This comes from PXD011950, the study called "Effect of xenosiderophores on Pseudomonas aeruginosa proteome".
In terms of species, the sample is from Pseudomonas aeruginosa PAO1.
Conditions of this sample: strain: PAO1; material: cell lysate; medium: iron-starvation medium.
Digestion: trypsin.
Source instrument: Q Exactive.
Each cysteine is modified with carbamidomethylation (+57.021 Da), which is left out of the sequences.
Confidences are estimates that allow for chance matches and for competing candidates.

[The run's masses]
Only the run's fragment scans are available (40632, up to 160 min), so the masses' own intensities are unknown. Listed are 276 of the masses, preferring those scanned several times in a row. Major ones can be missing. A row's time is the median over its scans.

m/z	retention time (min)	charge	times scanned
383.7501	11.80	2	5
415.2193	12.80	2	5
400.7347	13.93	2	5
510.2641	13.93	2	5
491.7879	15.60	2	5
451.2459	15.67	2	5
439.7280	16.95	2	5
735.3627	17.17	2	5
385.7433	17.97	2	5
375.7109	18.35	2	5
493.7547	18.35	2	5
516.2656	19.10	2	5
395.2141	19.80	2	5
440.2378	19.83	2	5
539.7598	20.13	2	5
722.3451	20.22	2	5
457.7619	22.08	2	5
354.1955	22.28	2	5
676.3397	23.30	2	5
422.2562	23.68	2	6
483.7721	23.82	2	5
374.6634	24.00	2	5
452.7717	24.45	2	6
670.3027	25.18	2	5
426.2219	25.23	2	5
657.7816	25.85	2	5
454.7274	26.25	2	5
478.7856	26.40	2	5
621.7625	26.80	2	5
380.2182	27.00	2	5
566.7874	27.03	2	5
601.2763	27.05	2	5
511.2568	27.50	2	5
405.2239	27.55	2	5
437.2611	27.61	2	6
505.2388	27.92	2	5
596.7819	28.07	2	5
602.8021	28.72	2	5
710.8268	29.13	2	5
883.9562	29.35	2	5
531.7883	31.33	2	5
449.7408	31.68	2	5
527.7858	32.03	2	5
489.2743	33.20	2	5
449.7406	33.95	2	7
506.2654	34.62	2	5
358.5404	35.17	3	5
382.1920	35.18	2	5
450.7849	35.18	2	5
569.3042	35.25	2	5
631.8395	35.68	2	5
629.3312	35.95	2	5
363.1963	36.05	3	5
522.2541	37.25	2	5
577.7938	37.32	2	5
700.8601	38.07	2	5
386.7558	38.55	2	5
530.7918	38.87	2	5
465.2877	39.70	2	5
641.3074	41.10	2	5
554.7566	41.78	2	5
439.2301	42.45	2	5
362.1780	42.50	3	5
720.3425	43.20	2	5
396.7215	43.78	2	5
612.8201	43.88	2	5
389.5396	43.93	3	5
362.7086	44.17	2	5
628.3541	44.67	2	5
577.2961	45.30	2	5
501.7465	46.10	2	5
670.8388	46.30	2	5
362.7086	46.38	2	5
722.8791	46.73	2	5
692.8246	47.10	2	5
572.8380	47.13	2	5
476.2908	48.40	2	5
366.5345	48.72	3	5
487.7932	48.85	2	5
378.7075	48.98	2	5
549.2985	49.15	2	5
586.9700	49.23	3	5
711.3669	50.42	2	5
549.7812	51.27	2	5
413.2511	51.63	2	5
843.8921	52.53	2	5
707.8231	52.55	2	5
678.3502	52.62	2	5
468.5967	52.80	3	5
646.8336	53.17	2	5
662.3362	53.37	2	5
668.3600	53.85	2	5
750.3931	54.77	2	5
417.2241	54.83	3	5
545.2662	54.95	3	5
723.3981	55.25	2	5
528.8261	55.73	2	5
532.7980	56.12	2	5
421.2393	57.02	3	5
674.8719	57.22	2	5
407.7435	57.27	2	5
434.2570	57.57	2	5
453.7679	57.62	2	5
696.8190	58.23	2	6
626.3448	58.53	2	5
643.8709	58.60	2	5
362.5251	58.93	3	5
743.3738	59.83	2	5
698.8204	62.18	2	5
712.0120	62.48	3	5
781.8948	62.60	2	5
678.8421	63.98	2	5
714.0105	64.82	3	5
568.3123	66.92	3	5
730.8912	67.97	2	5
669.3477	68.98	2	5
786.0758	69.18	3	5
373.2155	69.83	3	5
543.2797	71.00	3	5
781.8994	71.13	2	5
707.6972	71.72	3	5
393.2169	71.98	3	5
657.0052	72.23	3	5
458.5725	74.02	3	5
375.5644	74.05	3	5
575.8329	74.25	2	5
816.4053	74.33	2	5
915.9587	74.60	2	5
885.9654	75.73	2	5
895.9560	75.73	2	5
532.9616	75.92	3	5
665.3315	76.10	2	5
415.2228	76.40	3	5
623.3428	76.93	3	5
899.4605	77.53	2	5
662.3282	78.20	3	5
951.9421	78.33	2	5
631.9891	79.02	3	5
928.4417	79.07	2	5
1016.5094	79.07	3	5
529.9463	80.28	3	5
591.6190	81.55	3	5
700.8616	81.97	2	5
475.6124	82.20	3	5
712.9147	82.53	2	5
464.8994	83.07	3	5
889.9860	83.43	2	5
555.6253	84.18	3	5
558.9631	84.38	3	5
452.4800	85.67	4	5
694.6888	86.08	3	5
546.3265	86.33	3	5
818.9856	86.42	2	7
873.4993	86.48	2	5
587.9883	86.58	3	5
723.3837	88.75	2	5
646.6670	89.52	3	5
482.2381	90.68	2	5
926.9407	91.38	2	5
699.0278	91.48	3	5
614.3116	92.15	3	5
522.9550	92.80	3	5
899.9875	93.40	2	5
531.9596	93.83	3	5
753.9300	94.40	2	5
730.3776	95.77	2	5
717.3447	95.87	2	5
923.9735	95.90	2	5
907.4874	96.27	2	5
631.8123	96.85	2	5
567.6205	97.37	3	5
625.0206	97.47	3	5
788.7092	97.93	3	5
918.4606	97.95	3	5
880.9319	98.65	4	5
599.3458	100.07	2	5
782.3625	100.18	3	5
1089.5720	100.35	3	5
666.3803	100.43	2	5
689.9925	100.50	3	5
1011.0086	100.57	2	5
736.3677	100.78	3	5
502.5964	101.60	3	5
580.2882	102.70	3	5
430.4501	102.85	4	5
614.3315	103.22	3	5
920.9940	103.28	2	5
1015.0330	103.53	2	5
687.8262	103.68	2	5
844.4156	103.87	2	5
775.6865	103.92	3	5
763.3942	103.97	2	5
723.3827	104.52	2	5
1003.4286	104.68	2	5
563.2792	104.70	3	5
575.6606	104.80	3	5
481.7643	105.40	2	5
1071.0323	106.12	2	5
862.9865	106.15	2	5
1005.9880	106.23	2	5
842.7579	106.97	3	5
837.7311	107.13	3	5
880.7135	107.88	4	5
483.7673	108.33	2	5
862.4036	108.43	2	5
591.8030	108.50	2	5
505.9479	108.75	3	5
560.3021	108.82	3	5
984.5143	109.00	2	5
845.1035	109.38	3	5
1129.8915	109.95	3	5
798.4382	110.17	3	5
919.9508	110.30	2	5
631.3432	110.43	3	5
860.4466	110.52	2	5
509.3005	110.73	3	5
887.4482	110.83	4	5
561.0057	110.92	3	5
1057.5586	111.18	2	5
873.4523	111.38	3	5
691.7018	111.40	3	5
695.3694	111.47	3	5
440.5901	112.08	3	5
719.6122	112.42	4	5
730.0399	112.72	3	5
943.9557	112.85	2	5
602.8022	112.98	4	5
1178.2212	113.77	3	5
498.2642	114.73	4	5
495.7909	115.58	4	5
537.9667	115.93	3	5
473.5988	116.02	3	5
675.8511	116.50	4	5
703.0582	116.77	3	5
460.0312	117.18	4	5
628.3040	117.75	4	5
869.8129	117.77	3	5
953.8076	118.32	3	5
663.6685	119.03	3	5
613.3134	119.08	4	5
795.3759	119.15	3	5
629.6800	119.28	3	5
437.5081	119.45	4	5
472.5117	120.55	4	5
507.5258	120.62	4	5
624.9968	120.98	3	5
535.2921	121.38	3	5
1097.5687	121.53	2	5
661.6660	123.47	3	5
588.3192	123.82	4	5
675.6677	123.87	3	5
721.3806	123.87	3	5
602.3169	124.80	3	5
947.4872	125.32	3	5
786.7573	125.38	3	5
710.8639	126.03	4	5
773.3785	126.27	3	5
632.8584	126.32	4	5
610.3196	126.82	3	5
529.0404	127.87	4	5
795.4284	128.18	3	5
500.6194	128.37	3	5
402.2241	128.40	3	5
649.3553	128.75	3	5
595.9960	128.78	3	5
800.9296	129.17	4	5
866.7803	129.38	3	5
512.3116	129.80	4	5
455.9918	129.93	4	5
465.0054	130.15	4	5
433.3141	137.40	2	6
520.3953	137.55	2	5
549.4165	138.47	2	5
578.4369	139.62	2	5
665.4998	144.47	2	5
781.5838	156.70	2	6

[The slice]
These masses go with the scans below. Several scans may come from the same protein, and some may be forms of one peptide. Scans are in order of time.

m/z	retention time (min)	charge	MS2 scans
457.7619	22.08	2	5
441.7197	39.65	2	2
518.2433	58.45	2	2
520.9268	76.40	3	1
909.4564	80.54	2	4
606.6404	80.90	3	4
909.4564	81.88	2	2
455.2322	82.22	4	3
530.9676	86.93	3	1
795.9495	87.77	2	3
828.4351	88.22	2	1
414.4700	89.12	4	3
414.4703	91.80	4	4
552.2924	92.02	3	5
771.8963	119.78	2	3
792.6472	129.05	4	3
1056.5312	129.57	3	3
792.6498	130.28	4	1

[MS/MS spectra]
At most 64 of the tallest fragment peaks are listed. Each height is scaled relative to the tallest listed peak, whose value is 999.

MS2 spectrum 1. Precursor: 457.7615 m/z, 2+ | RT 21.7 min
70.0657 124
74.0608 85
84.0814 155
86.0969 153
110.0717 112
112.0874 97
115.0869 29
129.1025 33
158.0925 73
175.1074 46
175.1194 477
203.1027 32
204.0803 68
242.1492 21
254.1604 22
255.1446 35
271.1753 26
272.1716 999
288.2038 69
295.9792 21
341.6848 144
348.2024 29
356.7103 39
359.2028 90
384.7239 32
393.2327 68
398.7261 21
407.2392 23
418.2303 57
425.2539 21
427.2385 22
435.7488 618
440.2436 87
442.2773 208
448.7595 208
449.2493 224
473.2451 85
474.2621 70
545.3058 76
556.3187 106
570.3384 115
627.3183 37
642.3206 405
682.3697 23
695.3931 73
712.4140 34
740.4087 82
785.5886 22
Best match: TTRNPGLR
Confidence in the match: 99%
Next best: n/a
Protein: Ferredoxin--NADP reductase (fpr, Q9HYK7)
Assignments: 70.0657 -> Imm-P; 74.0608 -> a1+; 86.0969 -> Imm-L/I; 112.0874 -> Imm-R-NH3; 158.0925 -> y1-NH3+; 175.1074 -> a2+; 175.1194 -> y1+; 203.1027 -> b2+; 271.1753 -> y2-NH3+; 288.2038 -> y2+; 348.2024 -> y6-NH3++; 356.7103 -> y6++; 359.2028 -> b3+; 398.7261 -> y7-NH3++; 407.2392 -> y7++; 425.2539 -> y4-NH3+; 442.2773 -> y4+; 448.7595 -> parent-H2O++; 449.2493 -> parent-NH3++; 473.2451 -> b4+; 556.3187 -> y5+; 627.3183 -> b6+; 695.3931 -> y6-NH3+; 712.4140 -> y6+; 740.4087 -> b7+

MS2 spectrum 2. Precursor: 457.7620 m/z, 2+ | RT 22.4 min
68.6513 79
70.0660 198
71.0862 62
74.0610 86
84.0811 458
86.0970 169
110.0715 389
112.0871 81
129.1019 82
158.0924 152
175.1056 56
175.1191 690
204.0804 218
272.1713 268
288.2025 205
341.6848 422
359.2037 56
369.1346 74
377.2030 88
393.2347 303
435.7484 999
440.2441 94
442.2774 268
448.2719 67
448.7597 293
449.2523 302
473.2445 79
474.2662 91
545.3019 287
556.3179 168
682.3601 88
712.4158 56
Same precursor as scan 1. Recurring here: scan 1's b3+, b4+, y1+, y2+, y4+, y5+ and y6+.
Best match: TTRNPGLR
Confidence in the match: 99%
Next best: n/a
Protein: Ferredoxin--NADP reductase (fpr, Q9HYK7)
Assignments: 70.0660 -> Imm-P; 74.0610 -> a1+; 86.0970 -> Imm-L/I; 112.0871 -> Imm-R-NH3; 158.0924 -> y1-NH3+; 175.1056 -> a2+; 175.1191 -> y1+; 288.2025 -> y2+; 359.2037 -> b3+; 442.2774 -> y4+; 448.7597 -> parent-H2O++; 449.2523 -> parent-NH3++; 473.2445 -> b4+; 556.3179 -> y5+; 712.4158 -> y6+
Probably mixed in: CAHAGELR (2+, m/z 457.22): 369.1346 -> b3+; 474.2662 -> y4+; 545.3019 -> y5+; 682.3601 -> y6+

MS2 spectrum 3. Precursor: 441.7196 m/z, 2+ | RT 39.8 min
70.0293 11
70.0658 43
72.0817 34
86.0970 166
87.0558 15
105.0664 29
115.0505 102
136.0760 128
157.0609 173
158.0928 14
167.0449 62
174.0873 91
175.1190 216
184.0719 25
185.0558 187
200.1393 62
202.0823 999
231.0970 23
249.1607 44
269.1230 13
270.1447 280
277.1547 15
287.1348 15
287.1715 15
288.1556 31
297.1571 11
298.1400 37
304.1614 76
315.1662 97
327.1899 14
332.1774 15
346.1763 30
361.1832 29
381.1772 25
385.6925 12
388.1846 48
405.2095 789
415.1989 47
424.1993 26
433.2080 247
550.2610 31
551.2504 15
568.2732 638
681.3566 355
Best match: SNLYTER
Confidence in the match: 99%
Next best: n/a
Protein: Ferredoxin--NADP reductase (fpr, Q9HYK7)
Assignments: 86.0970 -> Imm-L/I; 87.0558 -> Imm-N; 136.0760 -> Imm-Y; 158.0928 -> y1-NH3+; 174.0873 -> a2+; 175.1190 -> y1+; 184.0719 -> b2-H2O+; 185.0558 -> b2-NH3+; 202.0823 -> b2+; 231.0970 -> internal-TE; 249.1607 -> internal-LY-CO; 277.1547 -> internal-LY; 287.1348 -> y2-NH3+; 287.1715 -> a3+; 297.1571 -> b3-H2O+; 298.1400 -> b3-NH3+; 304.1614 -> y2+; 315.1662 -> b3+; 332.1774 -> y5-H2O++; 388.1846 -> y3-NH3+; 405.2095 -> y3+; 433.2080 -> parent-NH3++; 550.2610 -> y4-H2O+; 551.2504 -> y4-NH3+; 568.2732 -> y4+; 681.3566 -> y5+

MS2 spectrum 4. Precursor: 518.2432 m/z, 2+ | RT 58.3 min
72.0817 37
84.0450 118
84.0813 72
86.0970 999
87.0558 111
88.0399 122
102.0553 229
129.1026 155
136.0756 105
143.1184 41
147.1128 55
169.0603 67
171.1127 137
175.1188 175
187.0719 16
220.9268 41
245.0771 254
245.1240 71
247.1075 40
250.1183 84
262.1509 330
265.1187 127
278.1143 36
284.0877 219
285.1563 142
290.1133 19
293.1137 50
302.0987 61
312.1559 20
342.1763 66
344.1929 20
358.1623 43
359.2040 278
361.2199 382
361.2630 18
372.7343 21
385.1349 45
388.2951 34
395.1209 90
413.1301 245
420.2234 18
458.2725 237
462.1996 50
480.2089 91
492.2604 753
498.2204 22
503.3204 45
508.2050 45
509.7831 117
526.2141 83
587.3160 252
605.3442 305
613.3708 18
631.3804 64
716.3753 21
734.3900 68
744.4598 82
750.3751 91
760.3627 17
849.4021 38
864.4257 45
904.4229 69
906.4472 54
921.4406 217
Best match: EGDELMVSR
Confidence in the match: 99%
Next best: n/a
Protein: Ferredoxin--NADP reductase (fpr, Q9HYK7)
Assignments: 72.0817 -> Imm-V; 84.0450 -> Imm-E-H2O; 86.0970 -> Imm-L/I; 88.0399 -> Imm-D; 102.0553 -> a1+; 169.0603 -> b2-H2O+; 175.1188 -> y1+; 187.0719 -> b2+; 245.0771 -> internal-DE; 245.1240 -> y2-NH3+; 262.1509 -> y2+; 284.0877 -> b3-H2O+; 302.0987 -> b3+; 344.1929 -> y3-NH3+; 358.1623 -> internal-DEL; 361.2199 -> y3+; 413.1301 -> b4-H2O+; 492.2604 -> y4+; 526.2141 -> b5-H2O+; 605.3442 -> y5+; 716.3753 -> y6-H2O+; 734.3900 -> y6+
Probably mixed in: IGNYEVPSR (2+, m/z 517.77): 171.1127 -> b2+; 285.1563 -> b3+; 359.2040 -> y3+; 458.2725 -> y4+; 587.3160 -> y5+; 750.3751 -> y6+; 864.4257 -> y7+; 921.4406 -> y8+

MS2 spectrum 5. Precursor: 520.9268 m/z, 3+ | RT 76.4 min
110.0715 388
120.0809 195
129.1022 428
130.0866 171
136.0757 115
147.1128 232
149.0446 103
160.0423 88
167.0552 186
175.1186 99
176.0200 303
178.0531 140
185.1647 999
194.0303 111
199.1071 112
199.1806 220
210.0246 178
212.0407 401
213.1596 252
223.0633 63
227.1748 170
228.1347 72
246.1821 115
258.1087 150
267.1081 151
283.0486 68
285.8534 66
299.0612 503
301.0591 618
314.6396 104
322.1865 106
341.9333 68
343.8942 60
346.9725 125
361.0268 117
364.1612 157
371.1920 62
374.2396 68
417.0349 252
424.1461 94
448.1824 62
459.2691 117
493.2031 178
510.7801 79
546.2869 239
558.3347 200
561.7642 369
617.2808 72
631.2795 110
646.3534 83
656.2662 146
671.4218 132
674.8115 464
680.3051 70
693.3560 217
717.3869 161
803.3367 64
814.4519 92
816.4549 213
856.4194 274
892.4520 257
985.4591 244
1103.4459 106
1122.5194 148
Best match: VLPEHEYFGDQVK
Confidence in the match: 99%
Next best: n/a
Protein: Ferredoxin--NADP reductase (fpr, Q9HYK7)
Assignments: 110.0715 -> Imm-H; 120.0809 -> Imm-F; 129.1022 -> y1-H2O+; 130.0866 -> y1-NH3+; 136.0757 -> Imm-Y; 147.1128 -> y1+; 185.1647 -> a2+; 213.1596 -> b2+; 246.1821 -> y2+; 364.1612 -> internal-PEH; 374.2396 -> y3+; 448.1824 -> internal-FGDQ; 493.2031 -> internal-PEHE; 546.2869 -> y5+; 561.7642 -> y9++; 617.2808 -> y10-H2O++; 656.2662 -> internal-PEHEY; 674.8115 -> y11++; 693.3560 -> y6+; 803.3367 -> internal-PEHEYF; 856.4194 -> y7+; 985.4591 -> y8+; 1122.5194 -> y9+

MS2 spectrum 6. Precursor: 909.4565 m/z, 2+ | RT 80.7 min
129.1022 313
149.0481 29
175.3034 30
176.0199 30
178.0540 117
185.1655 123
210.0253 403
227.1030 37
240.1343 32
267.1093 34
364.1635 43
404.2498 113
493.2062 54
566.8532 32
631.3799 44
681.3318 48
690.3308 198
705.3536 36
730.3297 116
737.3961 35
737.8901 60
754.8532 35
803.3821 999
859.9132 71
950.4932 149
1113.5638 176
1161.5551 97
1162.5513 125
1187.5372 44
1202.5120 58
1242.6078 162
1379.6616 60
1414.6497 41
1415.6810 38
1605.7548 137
Compared with scan 5, this peptide measures about 257.14 Da heavier. Moved by the same mass: that scan's y1+ to 404.2498 (y3+ here), y3+ to 631.3799 (y5+ here), y6+ to 950.4932 (y8+ here), y7+ to 1113.5638 (y9+ here), y8+ to 1242.6078 (y10+ here).
Best match: VLPEHEYFGDQVKEK
Confidence in the match: 99%
Next best: n/a
Protein: Ferredoxin--NADP reductase (fpr, Q9HYK7)
Assignments: 129.1022 -> y1-H2O+; 185.1655 -> a2+; 227.1030 -> internal-PE; 267.1093 -> internal-EH; 364.1635 -> internal-PEH; 404.2498 -> y3+; 493.2062 -> internal-PEHE; 631.3799 -> y5+; 681.3318 -> y11-H2O++; 690.3308 -> y11++; 705.3536 -> b6+; 754.8532 -> y12++; 803.3821 -> y13++; 859.9132 -> y14++; 950.4932 -> y8+; 1113.5638 -> y9+; 1187.5372 -> b10+; 1242.6078 -> y10+; 1379.6616 -> y11+; 1414.6497 -> b12+; 1605.7548 -> y13+

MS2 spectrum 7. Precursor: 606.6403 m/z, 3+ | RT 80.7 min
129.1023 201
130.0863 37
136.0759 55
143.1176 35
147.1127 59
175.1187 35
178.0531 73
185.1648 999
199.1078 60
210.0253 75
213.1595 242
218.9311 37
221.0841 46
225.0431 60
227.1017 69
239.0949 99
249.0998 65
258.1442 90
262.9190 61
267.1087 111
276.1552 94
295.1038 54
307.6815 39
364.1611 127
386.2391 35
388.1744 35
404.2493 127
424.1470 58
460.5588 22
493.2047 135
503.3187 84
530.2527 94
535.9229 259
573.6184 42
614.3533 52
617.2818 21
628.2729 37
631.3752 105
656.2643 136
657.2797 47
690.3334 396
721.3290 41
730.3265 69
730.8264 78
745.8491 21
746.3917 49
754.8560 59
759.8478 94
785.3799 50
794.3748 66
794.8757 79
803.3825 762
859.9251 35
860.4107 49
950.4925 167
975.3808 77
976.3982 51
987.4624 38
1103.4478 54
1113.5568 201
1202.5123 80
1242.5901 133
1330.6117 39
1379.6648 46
The same neutral mass as scan 6, in a different charge state and at about the same time. The peaks in common include that scan's y8+, y9+, y10+, y11+, y11++, y12++, y13++ and y14++.
Best match: VLPEHEYFGDQVKEK
Confidence in the match: 99%
Next best: n/a
Protein: Ferredoxin--NADP reductase (fpr, Q9HYK7)
Assignments: 129.1023 -> y1-H2O+; 130.0863 -> y1-NH3+; 136.0759 -> Imm-Y; 147.1127 -> y1+; 185.1648 -> a2+; 199.1078 -> internal-PE-CO; 213.1595 -> b2+; 227.1017 -> internal-PE; 249.0998 -> internal-EH-H2O; 258.1442 -> y2-H2O+; 267.1087 -> internal-EH; 276.1552 -> y2+; 307.6815 -> y5-NH3++; 364.1611 -> internal-PEH; 386.2391 -> y3-H2O+; 404.2493 -> y3+; 493.2047 -> internal-PEHE; 503.3187 -> y4+; 535.9229 -> y13+++; 573.6184 -> y14+++; 614.3533 -> y5-NH3+; 631.3752 -> y5+; 656.2643 -> internal-PEHEY; 690.3334 -> y11++; 745.8491 -> y12-H2O++; 754.8560 -> y12++; 794.3748 -> y13-H2O++; 794.8757 -> y13-NH3++; 803.3825 -> y13++; 859.9251 -> y14++; 950.4925 -> y8+; 1113.5568 -> y9+; 1242.5901 -> y10+; 1379.6648 -> y11+

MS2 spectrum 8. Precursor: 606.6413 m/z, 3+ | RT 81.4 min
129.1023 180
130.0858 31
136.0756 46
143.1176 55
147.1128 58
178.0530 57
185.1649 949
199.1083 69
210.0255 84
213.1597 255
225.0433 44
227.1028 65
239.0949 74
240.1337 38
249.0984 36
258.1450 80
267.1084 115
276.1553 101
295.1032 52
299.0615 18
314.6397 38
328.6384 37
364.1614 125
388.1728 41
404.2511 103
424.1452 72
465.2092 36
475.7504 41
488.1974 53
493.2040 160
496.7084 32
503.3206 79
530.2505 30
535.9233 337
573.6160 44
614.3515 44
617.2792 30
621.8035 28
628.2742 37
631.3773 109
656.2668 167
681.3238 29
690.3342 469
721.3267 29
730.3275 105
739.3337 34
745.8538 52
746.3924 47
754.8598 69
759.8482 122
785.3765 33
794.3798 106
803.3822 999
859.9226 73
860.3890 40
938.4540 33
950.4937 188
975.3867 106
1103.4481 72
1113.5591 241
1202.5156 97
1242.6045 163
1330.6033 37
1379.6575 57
Same precursor as scan 7. The peaks in common include that scan's y10+, y11+, y11++, y12++, y13++, y13+++, y14++ and y14+++.
Best match: VLPEHEYFGDQVKEK
Confidence in the match: 99%
Next best: n/a
Protein: Ferredoxin--NADP reductase (fpr, Q9HYK7)
Assignments: 129.1023 -> y1-H2O+; 130.0858 -> y1-NH3+; 136.0756 -> Imm-Y; 147.1128 -> y1+; 185.1649 -> a2+; 199.1083 -> internal-PE-CO; 213.1597 -> b2+; 227.1028 -> internal-PE; 249.0984 -> internal-EH-H2O; 258.1450 -> y2-H2O+; 267.1084 -> internal-EH; 276.1553 -> y2+; 364.1614 -> internal-PEH; 404.2511 -> y3+; 475.7504 -> y8++; 493.2040 -> internal-PEHE; 503.3206 -> y4+; 535.9233 -> y13+++; 573.6160 -> y14+++; 614.3515 -> y5-NH3+; 621.8035 -> y10++; 631.3773 -> y5+; 656.2668 -> internal-PEHEY; 681.3238 -> y11-H2O++; 690.3342 -> y11++; 745.8538 -> y12-H2O++; 754.8598 -> y12++; 794.3798 -> y13-H2O++; 803.3822 -> y13++; 859.9226 -> y14++; 950.4937 -> y8+; 1113.5591 -> y9+; 1242.6045 -> y10+; 1379.6575 -> y11+

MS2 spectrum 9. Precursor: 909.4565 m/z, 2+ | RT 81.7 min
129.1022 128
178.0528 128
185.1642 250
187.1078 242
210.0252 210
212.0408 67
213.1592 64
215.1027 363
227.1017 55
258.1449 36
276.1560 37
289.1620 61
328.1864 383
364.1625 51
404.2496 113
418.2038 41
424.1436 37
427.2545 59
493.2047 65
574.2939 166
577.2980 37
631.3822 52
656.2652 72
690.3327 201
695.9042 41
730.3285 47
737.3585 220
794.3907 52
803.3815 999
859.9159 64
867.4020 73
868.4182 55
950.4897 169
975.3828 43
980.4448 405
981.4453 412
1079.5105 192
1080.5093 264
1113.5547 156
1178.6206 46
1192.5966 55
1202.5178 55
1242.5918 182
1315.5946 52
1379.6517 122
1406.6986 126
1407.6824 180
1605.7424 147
The same precursor as scan 6. The peaks in common include that scan's y8+, y9+, y10+, y11+, y11++, y13+, y13++ and y14++.
Best match: VLPEHEYFGDQVKEK
Confidence in the match: 99%
Next best: n/a
Protein: Ferredoxin--NADP reductase (fpr, Q9HYK7)
Assignments: 129.1022 -> y1-H2O+; 185.1642 -> a2+; 213.1592 -> b2+; 258.1449 -> y2-H2O+; 276.1560 -> y2+; 364.1625 -> internal-PEH; 404.2496 -> y3+; 493.2047 -> internal-PEHE; 631.3822 -> y5+; 656.2652 -> internal-PEHEY; 690.3327 -> y11++; 803.3815 -> y13++; 859.9159 -> y14++; 868.4182 -> b7+; 950.4897 -> y8+; 1113.5547 -> y9+; 1242.5918 -> y10+; 1315.5946 -> b11+; 1379.6517 -> y11+; 1605.7424 -> y13+

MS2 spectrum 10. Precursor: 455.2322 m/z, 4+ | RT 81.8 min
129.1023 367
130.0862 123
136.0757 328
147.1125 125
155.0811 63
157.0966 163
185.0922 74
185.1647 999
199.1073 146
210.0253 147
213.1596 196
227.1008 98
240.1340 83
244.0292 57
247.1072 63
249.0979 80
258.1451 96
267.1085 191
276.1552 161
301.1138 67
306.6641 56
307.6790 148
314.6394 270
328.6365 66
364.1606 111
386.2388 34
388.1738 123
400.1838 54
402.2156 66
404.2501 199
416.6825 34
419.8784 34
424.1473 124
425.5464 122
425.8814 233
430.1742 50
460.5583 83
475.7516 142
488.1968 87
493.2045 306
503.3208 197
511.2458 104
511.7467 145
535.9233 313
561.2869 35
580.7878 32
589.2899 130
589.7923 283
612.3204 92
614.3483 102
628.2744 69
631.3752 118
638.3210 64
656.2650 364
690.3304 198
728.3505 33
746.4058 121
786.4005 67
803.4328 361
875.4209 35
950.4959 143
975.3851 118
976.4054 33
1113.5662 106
The same neutral mass as scan 7, in a different charge state. Recurring here: that scan's y2+, y3+, y4+, y5+, y8+, y9+, y11++ and y13+++.
Best match: VLPEHEYFGDQVKEK
Confidence in the match: 99%
Next best: n/a
Protein: Ferredoxin--NADP reductase (fpr, Q9HYK7)
Assignments: 129.1023 -> y1-H2O+; 130.0862 -> y1-NH3+; 136.0757 -> Imm-Y; 147.1125 -> y1+; 185.1647 -> a2+; 199.1073 -> internal-PE-CO; 213.1596 -> b2+; 227.1008 -> internal-PE; 249.0979 -> internal-EH-H2O; 258.1451 -> y2-H2O+; 267.1085 -> internal-EH; 276.1552 -> y2+; 301.1138 -> internal-GDQ; 307.6790 -> y5-NH3++; 364.1606 -> internal-PEH; 386.2388 -> y3-H2O+; 400.1838 -> internal-GDQV; 402.2156 -> y7++; 404.2501 -> y3+; 430.1742 -> internal-HEY; 460.5583 -> y11+++; 475.7516 -> y8++; 493.2045 -> internal-PEHE; 503.3208 -> y4+; 535.9233 -> y13+++; 614.3483 -> y5-NH3+; 631.3752 -> y5+; 656.2650 -> internal-PEHEY; 690.3304 -> y11++; 746.4058 -> y6+; 786.4005 -> y7-NH3+; 803.4328 -> y7+; 950.4959 -> y8+; 1113.5662 -> y9+

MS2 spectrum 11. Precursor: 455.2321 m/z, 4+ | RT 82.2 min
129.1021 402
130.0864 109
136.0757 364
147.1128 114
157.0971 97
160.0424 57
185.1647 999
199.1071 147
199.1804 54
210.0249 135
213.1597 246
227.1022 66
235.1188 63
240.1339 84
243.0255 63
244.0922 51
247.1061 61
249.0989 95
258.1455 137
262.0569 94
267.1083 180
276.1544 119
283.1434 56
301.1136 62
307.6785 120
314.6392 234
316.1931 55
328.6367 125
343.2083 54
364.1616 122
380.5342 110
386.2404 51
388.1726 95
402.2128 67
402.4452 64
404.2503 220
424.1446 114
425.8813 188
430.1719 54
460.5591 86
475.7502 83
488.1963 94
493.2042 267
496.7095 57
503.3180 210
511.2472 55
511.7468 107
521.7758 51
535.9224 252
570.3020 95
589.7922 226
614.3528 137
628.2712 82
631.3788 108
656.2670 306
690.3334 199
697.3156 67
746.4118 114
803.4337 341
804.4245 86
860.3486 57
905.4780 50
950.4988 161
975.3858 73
Same neutral mass as scan 7, at another charge. The peaks in common include scan 7's y1+, y2+, y3+, y4+, y5+, y8+, y11++ and y13+++.
Best match: VLPEHEYFGDQVKEK
Confidence in the match: 99%
Next best: n/a
Protein: Ferredoxin--NADP reductase (fpr, Q9HYK7)
Assignments: 129.1021 -> y1-H2O+; 130.0864 -> y1-NH3+; 136.0757 -> Imm-Y; 147.1128 -> y1+; 185.1647 -> a2+; 199.1071 -> internal-PE-CO; 213.1597 -> b2+; 227.1022 -> internal-PE; 244.0922 -> internal-DQ; 249.0989 -> internal-EH-H2O; 258.1455 -> y2-H2O+; 267.1083 -> internal-EH; 276.1544 -> y2+; 301.1136 -> internal-GDQ; 307.6785 -> y5-NH3++; 316.1931 -> y5++; 364.1616 -> internal-PEH; 386.2404 -> y3-H2O+; 402.2128 -> y7++; 404.2503 -> y3+; 430.1719 -> internal-HEY; 460.5591 -> y11+++; 475.7502 -> y8++; 493.2042 -> internal-PEHE; 503.3180 -> y4+; 535.9224 -> y13+++; 614.3528 -> y5-NH3+; 631.3788 -> y5+; 656.2670 -> internal-PEHEY; 690.3334 -> y11++; 746.4118 -> y6+; 803.4337 -> y7+; 950.4988 -> y8+

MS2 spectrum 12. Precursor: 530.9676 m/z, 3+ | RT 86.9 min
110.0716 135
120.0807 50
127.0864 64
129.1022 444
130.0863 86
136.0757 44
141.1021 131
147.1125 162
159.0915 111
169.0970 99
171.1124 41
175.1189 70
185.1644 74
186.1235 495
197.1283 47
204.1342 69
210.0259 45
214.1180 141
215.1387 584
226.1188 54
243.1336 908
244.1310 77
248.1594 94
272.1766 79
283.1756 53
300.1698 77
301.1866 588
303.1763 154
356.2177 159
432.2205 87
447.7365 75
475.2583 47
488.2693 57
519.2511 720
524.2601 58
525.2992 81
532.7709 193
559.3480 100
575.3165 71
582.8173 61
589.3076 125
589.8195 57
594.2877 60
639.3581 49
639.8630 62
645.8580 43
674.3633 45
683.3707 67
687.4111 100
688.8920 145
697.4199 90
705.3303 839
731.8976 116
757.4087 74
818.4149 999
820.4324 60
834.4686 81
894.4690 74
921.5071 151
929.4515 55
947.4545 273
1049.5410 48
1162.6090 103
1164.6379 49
Best match: KPTGTLVHDDLLPGK
Confidence in the match: 99%
Next best: n/a
Protein: Ferredoxin--NADP reductase (fpr, Q9HYK7)
Assignments: 110.0716 -> Imm-H; 129.1022 -> y1-H2O+; 130.0863 -> y1-NH3+; 147.1125 -> y1+; 186.1235 -> y2-H2O+; 204.1342 -> y2+; 283.1756 -> y3-H2O+; 301.1866 -> y3+; 447.7365 -> y8++; 475.2583 -> b9++; 488.2693 -> y9-H2O++; 524.2601 -> b10-NH3++; 532.7709 -> b10++; 589.3076 -> b11++; 645.8580 -> b12++; 674.3633 -> y13-H2O++; 683.3707 -> y13++; 697.4199 -> b7+; 731.8976 -> y14++; 757.4087 -> y7+; 894.4690 -> y8+

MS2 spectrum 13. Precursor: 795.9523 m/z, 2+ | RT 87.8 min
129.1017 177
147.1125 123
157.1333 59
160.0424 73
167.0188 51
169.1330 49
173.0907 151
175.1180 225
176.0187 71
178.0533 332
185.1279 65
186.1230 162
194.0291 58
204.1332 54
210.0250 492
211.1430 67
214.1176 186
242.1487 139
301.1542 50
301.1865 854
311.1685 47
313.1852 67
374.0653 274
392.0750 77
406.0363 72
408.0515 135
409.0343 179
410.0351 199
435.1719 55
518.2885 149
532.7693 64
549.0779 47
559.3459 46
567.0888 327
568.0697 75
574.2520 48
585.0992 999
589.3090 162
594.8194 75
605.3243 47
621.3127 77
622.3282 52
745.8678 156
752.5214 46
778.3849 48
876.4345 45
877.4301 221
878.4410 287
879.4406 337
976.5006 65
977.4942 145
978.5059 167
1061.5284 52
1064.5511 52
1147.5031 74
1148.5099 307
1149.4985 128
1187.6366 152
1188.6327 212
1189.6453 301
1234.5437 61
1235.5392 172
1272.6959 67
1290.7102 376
The same neutral mass as scan 12, at another charge. The peaks in common include scan 12's b10++, b11++, y1+, y2+ and y3+.
Best match: KPTGTLVHDDLLPGK
Confidence in the match: 90%
Next best: n/a
Protein: Ferredoxin--NADP reductase (fpr, Q9HYK7)
Assignments: 129.1017 -> y1-H2O+; 147.1125 -> y1+; 186.1230 -> y2-H2O+; 204.1332 -> y2+; 301.1865 -> y3+; 532.7693 -> b10++; 589.3090 -> b11++; 877.4301 -> y8-NH3+; 976.5006 -> y9-NH3+; 1064.5511 -> b10+; 1189.6453 -> y11-H2O+; 1272.6959 -> b12-H2O+; 1290.7102 -> b12+

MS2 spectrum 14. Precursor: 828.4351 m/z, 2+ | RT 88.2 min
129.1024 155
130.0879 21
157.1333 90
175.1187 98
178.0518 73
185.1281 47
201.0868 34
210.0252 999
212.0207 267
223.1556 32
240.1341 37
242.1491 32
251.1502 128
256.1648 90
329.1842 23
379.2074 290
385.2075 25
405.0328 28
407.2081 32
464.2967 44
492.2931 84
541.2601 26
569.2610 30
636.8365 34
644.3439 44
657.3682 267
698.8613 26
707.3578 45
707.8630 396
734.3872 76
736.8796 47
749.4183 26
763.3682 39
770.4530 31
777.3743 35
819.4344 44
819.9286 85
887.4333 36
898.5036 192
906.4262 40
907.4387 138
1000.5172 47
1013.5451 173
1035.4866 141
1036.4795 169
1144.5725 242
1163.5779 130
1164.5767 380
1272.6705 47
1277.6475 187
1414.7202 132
Best match: LQHLKEGDELMVSR isolated at M+1
Confidence in the match: 99%
Next best: n/a
Protein: Ferredoxin--NADP reductase (fpr, Q9HYK7)
Assignments: 175.1187 -> y1+; 242.1491 -> b2+; 379.2074 -> b3+; 464.2967 -> a4+; 492.2931 -> b4+; 707.3578 -> y12++; 707.8630 -> y12++ iso1; 734.3872 -> y6+; 749.4183 -> b6+; 906.4262 -> y8+; 1035.4866 -> y9+; 1163.5779 -> y10+; 1164.5767 -> y10+ iso1

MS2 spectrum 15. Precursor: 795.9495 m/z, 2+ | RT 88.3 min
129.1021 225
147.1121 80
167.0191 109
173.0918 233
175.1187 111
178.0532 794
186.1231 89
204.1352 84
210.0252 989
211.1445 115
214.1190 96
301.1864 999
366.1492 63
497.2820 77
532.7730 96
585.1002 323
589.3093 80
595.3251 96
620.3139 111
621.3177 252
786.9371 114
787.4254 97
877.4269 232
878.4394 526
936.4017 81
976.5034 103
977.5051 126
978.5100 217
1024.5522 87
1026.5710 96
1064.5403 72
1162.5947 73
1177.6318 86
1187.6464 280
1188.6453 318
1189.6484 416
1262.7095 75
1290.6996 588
Same neutral mass as scan 12, in a different charge state. The peaks in common include that scan's b10++, b11++, y1+, y2+ and y3+.
Best match: KPTGTLVHDDLLPGK
Confidence in the match: 90%
Next best: n/a
Protein: Ferredoxin--NADP reductase (fpr, Q9HYK7)
Assignments: 129.1021 -> y1-H2O+; 147.1121 -> y1+; 186.1231 -> y2-H2O+; 204.1352 -> y2+; 301.1864 -> y3+; 532.7730 -> b10++; 589.3093 -> b11++; 595.3251 -> y11-H2O++; 786.9371 -> parent-H2O++; 787.4254 -> parent-NH3++; 877.4269 -> y8-NH3+; 976.5034 -> y9-NH3+; 977.5051 -> y9-NH3+ iso1; 1064.5403 -> b10+; 1177.6318 -> b11+; 1189.6484 -> y11-H2O+; 1262.7095 -> a12+; 1290.6996 -> b12+

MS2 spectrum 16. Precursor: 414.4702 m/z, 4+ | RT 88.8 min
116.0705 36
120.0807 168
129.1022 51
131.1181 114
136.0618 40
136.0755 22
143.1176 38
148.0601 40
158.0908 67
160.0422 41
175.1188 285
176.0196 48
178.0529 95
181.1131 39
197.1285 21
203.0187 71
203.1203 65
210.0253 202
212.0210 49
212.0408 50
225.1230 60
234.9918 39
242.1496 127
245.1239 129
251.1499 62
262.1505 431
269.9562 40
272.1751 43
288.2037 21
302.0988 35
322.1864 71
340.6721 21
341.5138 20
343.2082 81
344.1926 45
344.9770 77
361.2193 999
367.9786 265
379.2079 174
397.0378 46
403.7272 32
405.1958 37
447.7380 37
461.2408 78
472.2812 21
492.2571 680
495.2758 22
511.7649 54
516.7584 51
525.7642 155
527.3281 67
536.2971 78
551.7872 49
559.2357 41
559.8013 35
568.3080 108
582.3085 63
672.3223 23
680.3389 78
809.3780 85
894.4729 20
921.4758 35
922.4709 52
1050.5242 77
Compared with scan 4, the neutral mass is about 619.38 Da heavier. Recurring here: that scan's y1+, y2+, y3+ and y4+. Shifted by that mass: that scan's b3+ to 921.4758 (b8+ here).
Best match: LQHLKEGDELMVSR
Confidence in the match: 99%
Next best: n/a
Protein: Ferredoxin--NADP reductase (fpr, Q9HYK7)
Assignments: 158.0908 -> y1-NH3+; 175.1188 -> y1+; 181.1131 -> y3++; 225.1230 -> b2-NH3+; 242.1496 -> b2+; 245.1239 -> y2-NH3+; 251.1499 -> internal-HL; 262.1505 -> y2+; 302.0988 -> internal-EGD; 343.2082 -> y3-H2O+; 344.1926 -> y3-NH3+; 361.2193 -> y3+; 379.2079 -> b3+; 403.7272 -> b7++; 461.2408 -> b8++; 492.2571 -> y4+; 516.7584 -> b9-H2O++; 525.7642 -> b9++; 582.3085 -> b10++; 921.4758 -> b8+; 1050.5242 -> b9+

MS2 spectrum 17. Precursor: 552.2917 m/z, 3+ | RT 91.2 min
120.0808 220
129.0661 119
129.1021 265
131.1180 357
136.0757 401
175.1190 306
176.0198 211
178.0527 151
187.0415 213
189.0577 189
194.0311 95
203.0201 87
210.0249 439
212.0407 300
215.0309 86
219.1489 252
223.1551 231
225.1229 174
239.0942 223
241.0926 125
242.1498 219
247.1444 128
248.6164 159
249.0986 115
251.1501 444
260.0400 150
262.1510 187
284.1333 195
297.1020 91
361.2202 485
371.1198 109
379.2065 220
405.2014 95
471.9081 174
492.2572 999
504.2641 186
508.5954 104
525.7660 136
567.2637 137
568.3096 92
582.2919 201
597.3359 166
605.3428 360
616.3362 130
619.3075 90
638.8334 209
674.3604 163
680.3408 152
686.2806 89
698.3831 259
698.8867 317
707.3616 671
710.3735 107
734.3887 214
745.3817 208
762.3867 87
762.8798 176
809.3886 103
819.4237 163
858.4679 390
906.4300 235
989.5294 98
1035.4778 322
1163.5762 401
Same neutral mass as scan 16, in a different charge state, but 2 min later. Shared peaks include that scan's b2+, b3+, b9++, y1+, y2+, y3+ and y4+.
Best match: LQHLKEGDELMVSR
Confidence in the match: 99%
Next best: n/a
Protein: Ferredoxin--NADP reductase (fpr, Q9HYK7)
Assignments: 175.1190 -> y1+; 225.1229 -> b2-NH3+; 242.1498 -> b2+; 262.1510 -> y2+; 361.2202 -> y3+; 379.2065 -> b3+; 471.9081 -> y12+++; 492.2572 -> y4+; 525.7660 -> b9++; 582.2919 -> y10++; 605.3428 -> y5+; 638.8334 -> y11++; 707.3616 -> y12++; 734.3887 -> y6+; 762.3867 -> y13-H2O++; 762.8798 -> y13-NH3++; 906.4300 -> y8+; 1035.4778 -> y9+; 1163.5762 -> y10+

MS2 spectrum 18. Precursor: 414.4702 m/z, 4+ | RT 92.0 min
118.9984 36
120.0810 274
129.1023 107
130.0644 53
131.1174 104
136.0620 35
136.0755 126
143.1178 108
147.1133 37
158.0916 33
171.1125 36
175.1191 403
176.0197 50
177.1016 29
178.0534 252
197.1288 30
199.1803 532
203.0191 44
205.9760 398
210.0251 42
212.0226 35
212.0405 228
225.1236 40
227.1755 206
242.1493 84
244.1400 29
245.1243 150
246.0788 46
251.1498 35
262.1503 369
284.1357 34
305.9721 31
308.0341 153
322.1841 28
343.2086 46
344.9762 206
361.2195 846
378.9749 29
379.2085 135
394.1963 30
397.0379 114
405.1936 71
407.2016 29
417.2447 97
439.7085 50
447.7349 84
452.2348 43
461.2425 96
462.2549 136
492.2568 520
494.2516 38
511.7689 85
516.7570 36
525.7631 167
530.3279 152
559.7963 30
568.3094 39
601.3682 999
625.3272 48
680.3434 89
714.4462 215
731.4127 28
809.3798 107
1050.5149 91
The same precursor as scan 16, but 3 min later. Recurring here: scan 16's b3+, b8++, b9+, b9++, y1+, y2+, y3+ and y4+.
Best match: LQHLKEGDELMVSR
Confidence in the match: 99%
Next best: n/a
Protein: Ferredoxin--NADP reductase (fpr, Q9HYK7)
Assignments: 158.0916 -> y1-NH3+; 175.1191 -> y1+; 225.1236 -> b2-NH3+; 242.1493 -> b2+; 244.1400 -> y2-H2O+; 245.1243 -> y2-NH3+; 262.1503 -> y2+; 343.2086 -> y3-H2O+; 361.2195 -> y3+; 379.2085 -> b3+; 452.2348 -> b8-H2O++; 461.2425 -> b8++; 492.2568 -> y4+; 494.2516 -> b13+++; 516.7570 -> b9-H2O++; 525.7631 -> b9++; 731.4127 -> b6-H2O+; 1050.5149 -> b9+

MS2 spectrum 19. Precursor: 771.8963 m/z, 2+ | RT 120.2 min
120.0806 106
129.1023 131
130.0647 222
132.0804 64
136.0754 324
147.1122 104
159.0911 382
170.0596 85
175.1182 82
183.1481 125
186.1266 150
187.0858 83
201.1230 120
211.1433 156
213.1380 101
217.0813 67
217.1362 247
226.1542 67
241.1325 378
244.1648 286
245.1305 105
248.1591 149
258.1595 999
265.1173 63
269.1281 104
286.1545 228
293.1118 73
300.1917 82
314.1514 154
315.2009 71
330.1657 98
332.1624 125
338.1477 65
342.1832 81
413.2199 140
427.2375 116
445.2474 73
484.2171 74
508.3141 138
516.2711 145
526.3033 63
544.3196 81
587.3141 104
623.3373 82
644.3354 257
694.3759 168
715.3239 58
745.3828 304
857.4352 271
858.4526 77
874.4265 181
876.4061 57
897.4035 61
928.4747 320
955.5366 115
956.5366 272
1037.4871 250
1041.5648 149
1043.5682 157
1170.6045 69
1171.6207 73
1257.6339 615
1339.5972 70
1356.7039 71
Best match: WVSELAYADFITK
Confidence in the match: 99%
Next best: n/a
Protein: Ferredoxin--NADP reductase (fpr, Q9HYK7)
Assignments: 120.0806 -> Imm-F; 129.1023 -> y1-H2O+; 136.0754 -> Imm-Y; 147.1122 -> y1+; 159.0911 -> Imm-W; 217.0813 -> internal-SE; 248.1591 -> y2+; 258.1595 -> a2+; 286.1545 -> b2+; 330.1657 -> internal-SEL; 484.2171 -> b4-H2O+; 508.3141 -> y4+; 623.3373 -> y5+; 694.3759 -> y6+; 857.4352 -> y7+; 928.4747 -> y8+; 1041.5648 -> y9+; 1170.6045 -> y10+; 1257.6339 -> y11+; 1356.7039 -> y12+

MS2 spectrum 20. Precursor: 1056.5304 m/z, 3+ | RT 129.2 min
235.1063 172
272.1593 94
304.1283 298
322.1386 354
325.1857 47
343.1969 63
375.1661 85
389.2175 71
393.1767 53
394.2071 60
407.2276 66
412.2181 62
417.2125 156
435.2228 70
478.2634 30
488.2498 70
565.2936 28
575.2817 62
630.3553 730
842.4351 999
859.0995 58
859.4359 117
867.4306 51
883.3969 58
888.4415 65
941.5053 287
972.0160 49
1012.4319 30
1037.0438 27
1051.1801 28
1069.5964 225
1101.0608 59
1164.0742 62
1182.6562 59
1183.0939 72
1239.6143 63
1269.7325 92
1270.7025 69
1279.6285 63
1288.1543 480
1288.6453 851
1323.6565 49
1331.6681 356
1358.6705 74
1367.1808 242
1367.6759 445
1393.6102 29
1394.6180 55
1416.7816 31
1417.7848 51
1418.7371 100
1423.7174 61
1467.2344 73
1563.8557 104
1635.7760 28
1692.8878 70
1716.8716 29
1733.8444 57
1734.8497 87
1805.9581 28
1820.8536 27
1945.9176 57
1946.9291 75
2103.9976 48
Best match: AYSIASPNYEEHLEFFSIKVPDGPLTSR
Confidence in the match: 99%
Next best: n/a
Protein: Ferredoxin--NADP reductase (fpr, Q9HYK7)
Assignments: 235.1063 -> b2+; 272.1593 -> internal-SIA; 304.1283 -> b3-H2O+; 322.1386 -> b3+; 375.1661 -> internal-PNY; 407.2276 -> a4+; 417.2125 -> b4-H2O+; 435.2228 -> b4+; 488.2498 -> b5-H2O+; 575.2817 -> b6-H2O+; 630.3553 -> y6+; 842.4351 -> y8+; 941.5053 -> y9+; 972.0160 -> y17++; 1069.5964 -> y10+; 1101.0608 -> y19++; 1239.6143 -> y21++; 1279.6285 -> y22-NH3++; 1288.1543 -> y22++; 1288.6453 -> y22++ iso1; 1331.6681 -> y23++; 1358.6705 -> y24-NH3++; 1367.1808 -> y24++; 1367.6759 -> y24++ iso1; 1416.7816 -> y13+; 1417.7848 -> y13+ iso1; 1423.7174 -> y25++; 1467.2344 -> y26++; 1563.8557 -> y14+; 1692.8878 -> y15+; 1805.9581 -> y16+

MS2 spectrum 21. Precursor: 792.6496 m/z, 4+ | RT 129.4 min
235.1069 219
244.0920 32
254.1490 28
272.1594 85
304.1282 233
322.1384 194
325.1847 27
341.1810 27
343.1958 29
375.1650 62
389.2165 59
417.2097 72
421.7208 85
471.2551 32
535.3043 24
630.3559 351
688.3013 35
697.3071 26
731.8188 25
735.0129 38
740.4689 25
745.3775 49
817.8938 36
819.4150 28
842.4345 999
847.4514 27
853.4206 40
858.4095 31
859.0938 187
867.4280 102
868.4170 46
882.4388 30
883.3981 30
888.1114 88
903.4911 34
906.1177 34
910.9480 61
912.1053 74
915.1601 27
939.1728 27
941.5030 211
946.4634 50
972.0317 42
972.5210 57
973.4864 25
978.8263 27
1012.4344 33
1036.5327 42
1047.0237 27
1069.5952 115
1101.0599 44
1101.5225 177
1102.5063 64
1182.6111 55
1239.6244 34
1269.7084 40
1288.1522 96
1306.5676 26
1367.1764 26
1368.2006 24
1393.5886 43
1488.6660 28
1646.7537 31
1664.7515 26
The same neutral mass as scan 20, in a different charge state and at about the same time. Recurring here: scan 20's y8+, y9+, y10+, y17++, y19++, y21++, y22++ and y24++.
Best match: AYSIASPNYEEHLEFFSIKVPDGPLTSR
Confidence in the match: 99%
Next best: n/a
Protein: Ferredoxin--NADP reductase (fpr, Q9HYK7)
Assignments: 235.1069 -> b2+; 254.1490 -> internal-SIA-H2O; 272.1594 -> internal-SIA; 304.1282 -> b3-H2O+; 322.1384 -> b3+; 375.1650 -> internal-PNY; 417.2097 -> b4-H2O+; 421.7208 -> y8++; 471.2551 -> y9++; 535.3043 -> y10++; 630.3559 -> y6+; 745.3775 -> y7+; 842.4345 -> y8+; 859.0938 -> y22+++; 888.1114 -> y23+++; 903.4911 -> y16++; 941.5030 -> y9+; 972.0317 -> y17++; 1036.5327 -> y18++; 1069.5952 -> y10+; 1101.0599 -> y19++; 1182.6111 -> y20++; 1239.6244 -> y21++; 1269.7084 -> y12+; 1288.1522 -> y22++; 1367.1764 -> y24++

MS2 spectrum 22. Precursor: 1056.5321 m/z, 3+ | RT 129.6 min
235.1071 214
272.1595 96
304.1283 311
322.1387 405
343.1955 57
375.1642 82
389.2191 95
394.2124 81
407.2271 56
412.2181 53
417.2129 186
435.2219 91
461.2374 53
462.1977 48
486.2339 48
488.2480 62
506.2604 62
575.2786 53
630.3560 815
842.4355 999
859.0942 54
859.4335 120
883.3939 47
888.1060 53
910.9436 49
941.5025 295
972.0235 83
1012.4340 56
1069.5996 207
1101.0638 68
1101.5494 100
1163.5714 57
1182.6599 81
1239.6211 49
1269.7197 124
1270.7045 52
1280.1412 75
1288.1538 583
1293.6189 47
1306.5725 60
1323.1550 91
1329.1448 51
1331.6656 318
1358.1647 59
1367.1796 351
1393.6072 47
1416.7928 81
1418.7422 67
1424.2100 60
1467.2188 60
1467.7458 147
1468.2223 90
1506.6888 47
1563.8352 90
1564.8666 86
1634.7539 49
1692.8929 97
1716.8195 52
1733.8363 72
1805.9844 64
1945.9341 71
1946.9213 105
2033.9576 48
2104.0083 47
The same precursor as scan 20 and at about the same time. Shared peaks include that scan's y16+, y17++, y19++, y21++, y22++, y23++, y24++ and y26++.
Best match: AYSIASPNYEEHLEFFSIKVPDGPLTSR
Confidence in the match: 99%
Next best: n/a
Protein: Ferredoxin--NADP reductase (fpr, Q9HYK7)
Assignments: 235.1071 -> b2+; 272.1595 -> internal-SIA; 304.1283 -> b3-H2O+; 322.1387 -> b3+; 375.1642 -> internal-PNY; 407.2271 -> a4+; 417.2129 -> b4-H2O+; 435.2219 -> b4+; 462.1977 -> internal-SPNY; 488.2480 -> b5-H2O+; 506.2604 -> b5+; 575.2786 -> b6-H2O+; 630.3560 -> y6+; 842.4355 -> y8+; 941.5025 -> y9+; 972.0235 -> y17++; 1069.5996 -> y10+; 1101.0638 -> y19++; 1163.5714 -> b20++; 1239.6211 -> y21++; 1269.7197 -> y12+; 1288.1538 -> y22++; 1323.1550 -> y23-NH3++; 1331.6656 -> y23++; 1358.1647 -> y24-H2O++; 1367.1796 -> y24++; 1416.7928 -> y13+; 1467.2188 -> y26++; 1563.8352 -> y14+; 1692.8929 -> y15+; 1805.9844 -> y16+

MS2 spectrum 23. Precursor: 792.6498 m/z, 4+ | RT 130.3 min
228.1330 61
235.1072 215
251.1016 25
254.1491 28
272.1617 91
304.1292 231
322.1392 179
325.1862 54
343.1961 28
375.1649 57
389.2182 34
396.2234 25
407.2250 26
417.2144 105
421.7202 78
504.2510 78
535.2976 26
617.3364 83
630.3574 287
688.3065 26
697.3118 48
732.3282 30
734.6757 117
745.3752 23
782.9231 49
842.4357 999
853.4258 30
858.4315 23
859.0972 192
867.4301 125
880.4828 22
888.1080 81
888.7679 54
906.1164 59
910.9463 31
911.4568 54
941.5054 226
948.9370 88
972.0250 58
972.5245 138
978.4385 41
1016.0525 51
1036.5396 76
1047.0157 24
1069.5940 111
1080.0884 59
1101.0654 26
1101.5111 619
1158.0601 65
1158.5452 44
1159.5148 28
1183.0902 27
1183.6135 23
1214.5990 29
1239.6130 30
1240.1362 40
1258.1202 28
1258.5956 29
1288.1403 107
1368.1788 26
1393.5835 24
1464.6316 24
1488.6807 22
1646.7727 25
Same neutral mass as scan 20, in a different charge state. The peaks in common include that scan's y6+, y8+, y9+, y10+, y17++, y19++, y21++ and y22++.
Best match: AYSIASPNYEEHLEFFSIKVPDGPLTSR
Confidence in the match: 90%
Next best: n/a
Protein: Ferredoxin--NADP reductase (fpr, Q9HYK7)
Assignments: 235.1072 -> b2+; 251.1016 -> internal-YS; 254.1491 -> internal-SIA-H2O; 272.1617 -> internal-SIA; 304.1292 -> b3-H2O+; 322.1392 -> b3+; 375.1649 -> internal-PNY; 417.2144 -> b4-H2O+; 421.7202 -> y8++; 535.2976 -> y10++; 630.3574 -> y6+; 745.3752 -> y7+; 842.4357 -> y8+; 859.0972 -> y22+++; 888.1080 -> y23+++; 941.5054 -> y9+; 972.0250 -> y17++; 1036.5396 -> y18++; 1069.5940 -> y10+; 1101.0654 -> y19++; 1239.6130 -> y21++; 1288.1403 -> y22++

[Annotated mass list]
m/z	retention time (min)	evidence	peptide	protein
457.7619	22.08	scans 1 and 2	TTRNPGLR	fpr
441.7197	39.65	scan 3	SNLYTER	fpr
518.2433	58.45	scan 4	EGDELMVSR	fpr
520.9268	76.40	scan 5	VLPEHEYFGDQVK	fpr
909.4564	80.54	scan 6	VLPEHEYFGDQVKEK	fpr
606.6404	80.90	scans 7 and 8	VLPEHEYFGDQVKEK	fpr
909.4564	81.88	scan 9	VLPEHEYFGDQVKEK	fpr
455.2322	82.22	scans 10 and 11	VLPEHEYFGDQVKEK	fpr
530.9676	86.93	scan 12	KPTGTLVHDDLLPGK	fpr
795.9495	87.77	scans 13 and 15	KPTGTLVHDDLLPGK	fpr
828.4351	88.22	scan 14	LQHLKEGDELMVSR isolated at M+1	fpr
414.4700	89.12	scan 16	LQHLKEGDELMVSR	fpr
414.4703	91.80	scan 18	LQHLKEGDELMVSR	fpr
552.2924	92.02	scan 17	LQHLKEGDELMVSR	fpr
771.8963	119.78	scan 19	WVSELAYADFITK	fpr
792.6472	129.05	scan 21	AYSIASPNYEEHLEFFSIKVPDGPLTSR	fpr
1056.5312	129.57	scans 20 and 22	AYSIASPNYEEHLEFFSIKVPDGPLTSR	fpr
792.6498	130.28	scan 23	AYSIASPNYEEHLEFFSIKVPDGPLTSR	fpr

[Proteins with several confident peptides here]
- Scans 1, 2, 3, 4, 5, 6, 7, 8, 9, 10, 11, 12, 13, 14, 15, 16, 17, 18, 19, 20, 21, 22 and 23: 9 peptides of Ferredoxin--NADP reductase (fpr, Q9HYK7). These scans cover residues 2-8, 24-31, 52-108 and 146-173 of its 258 residues.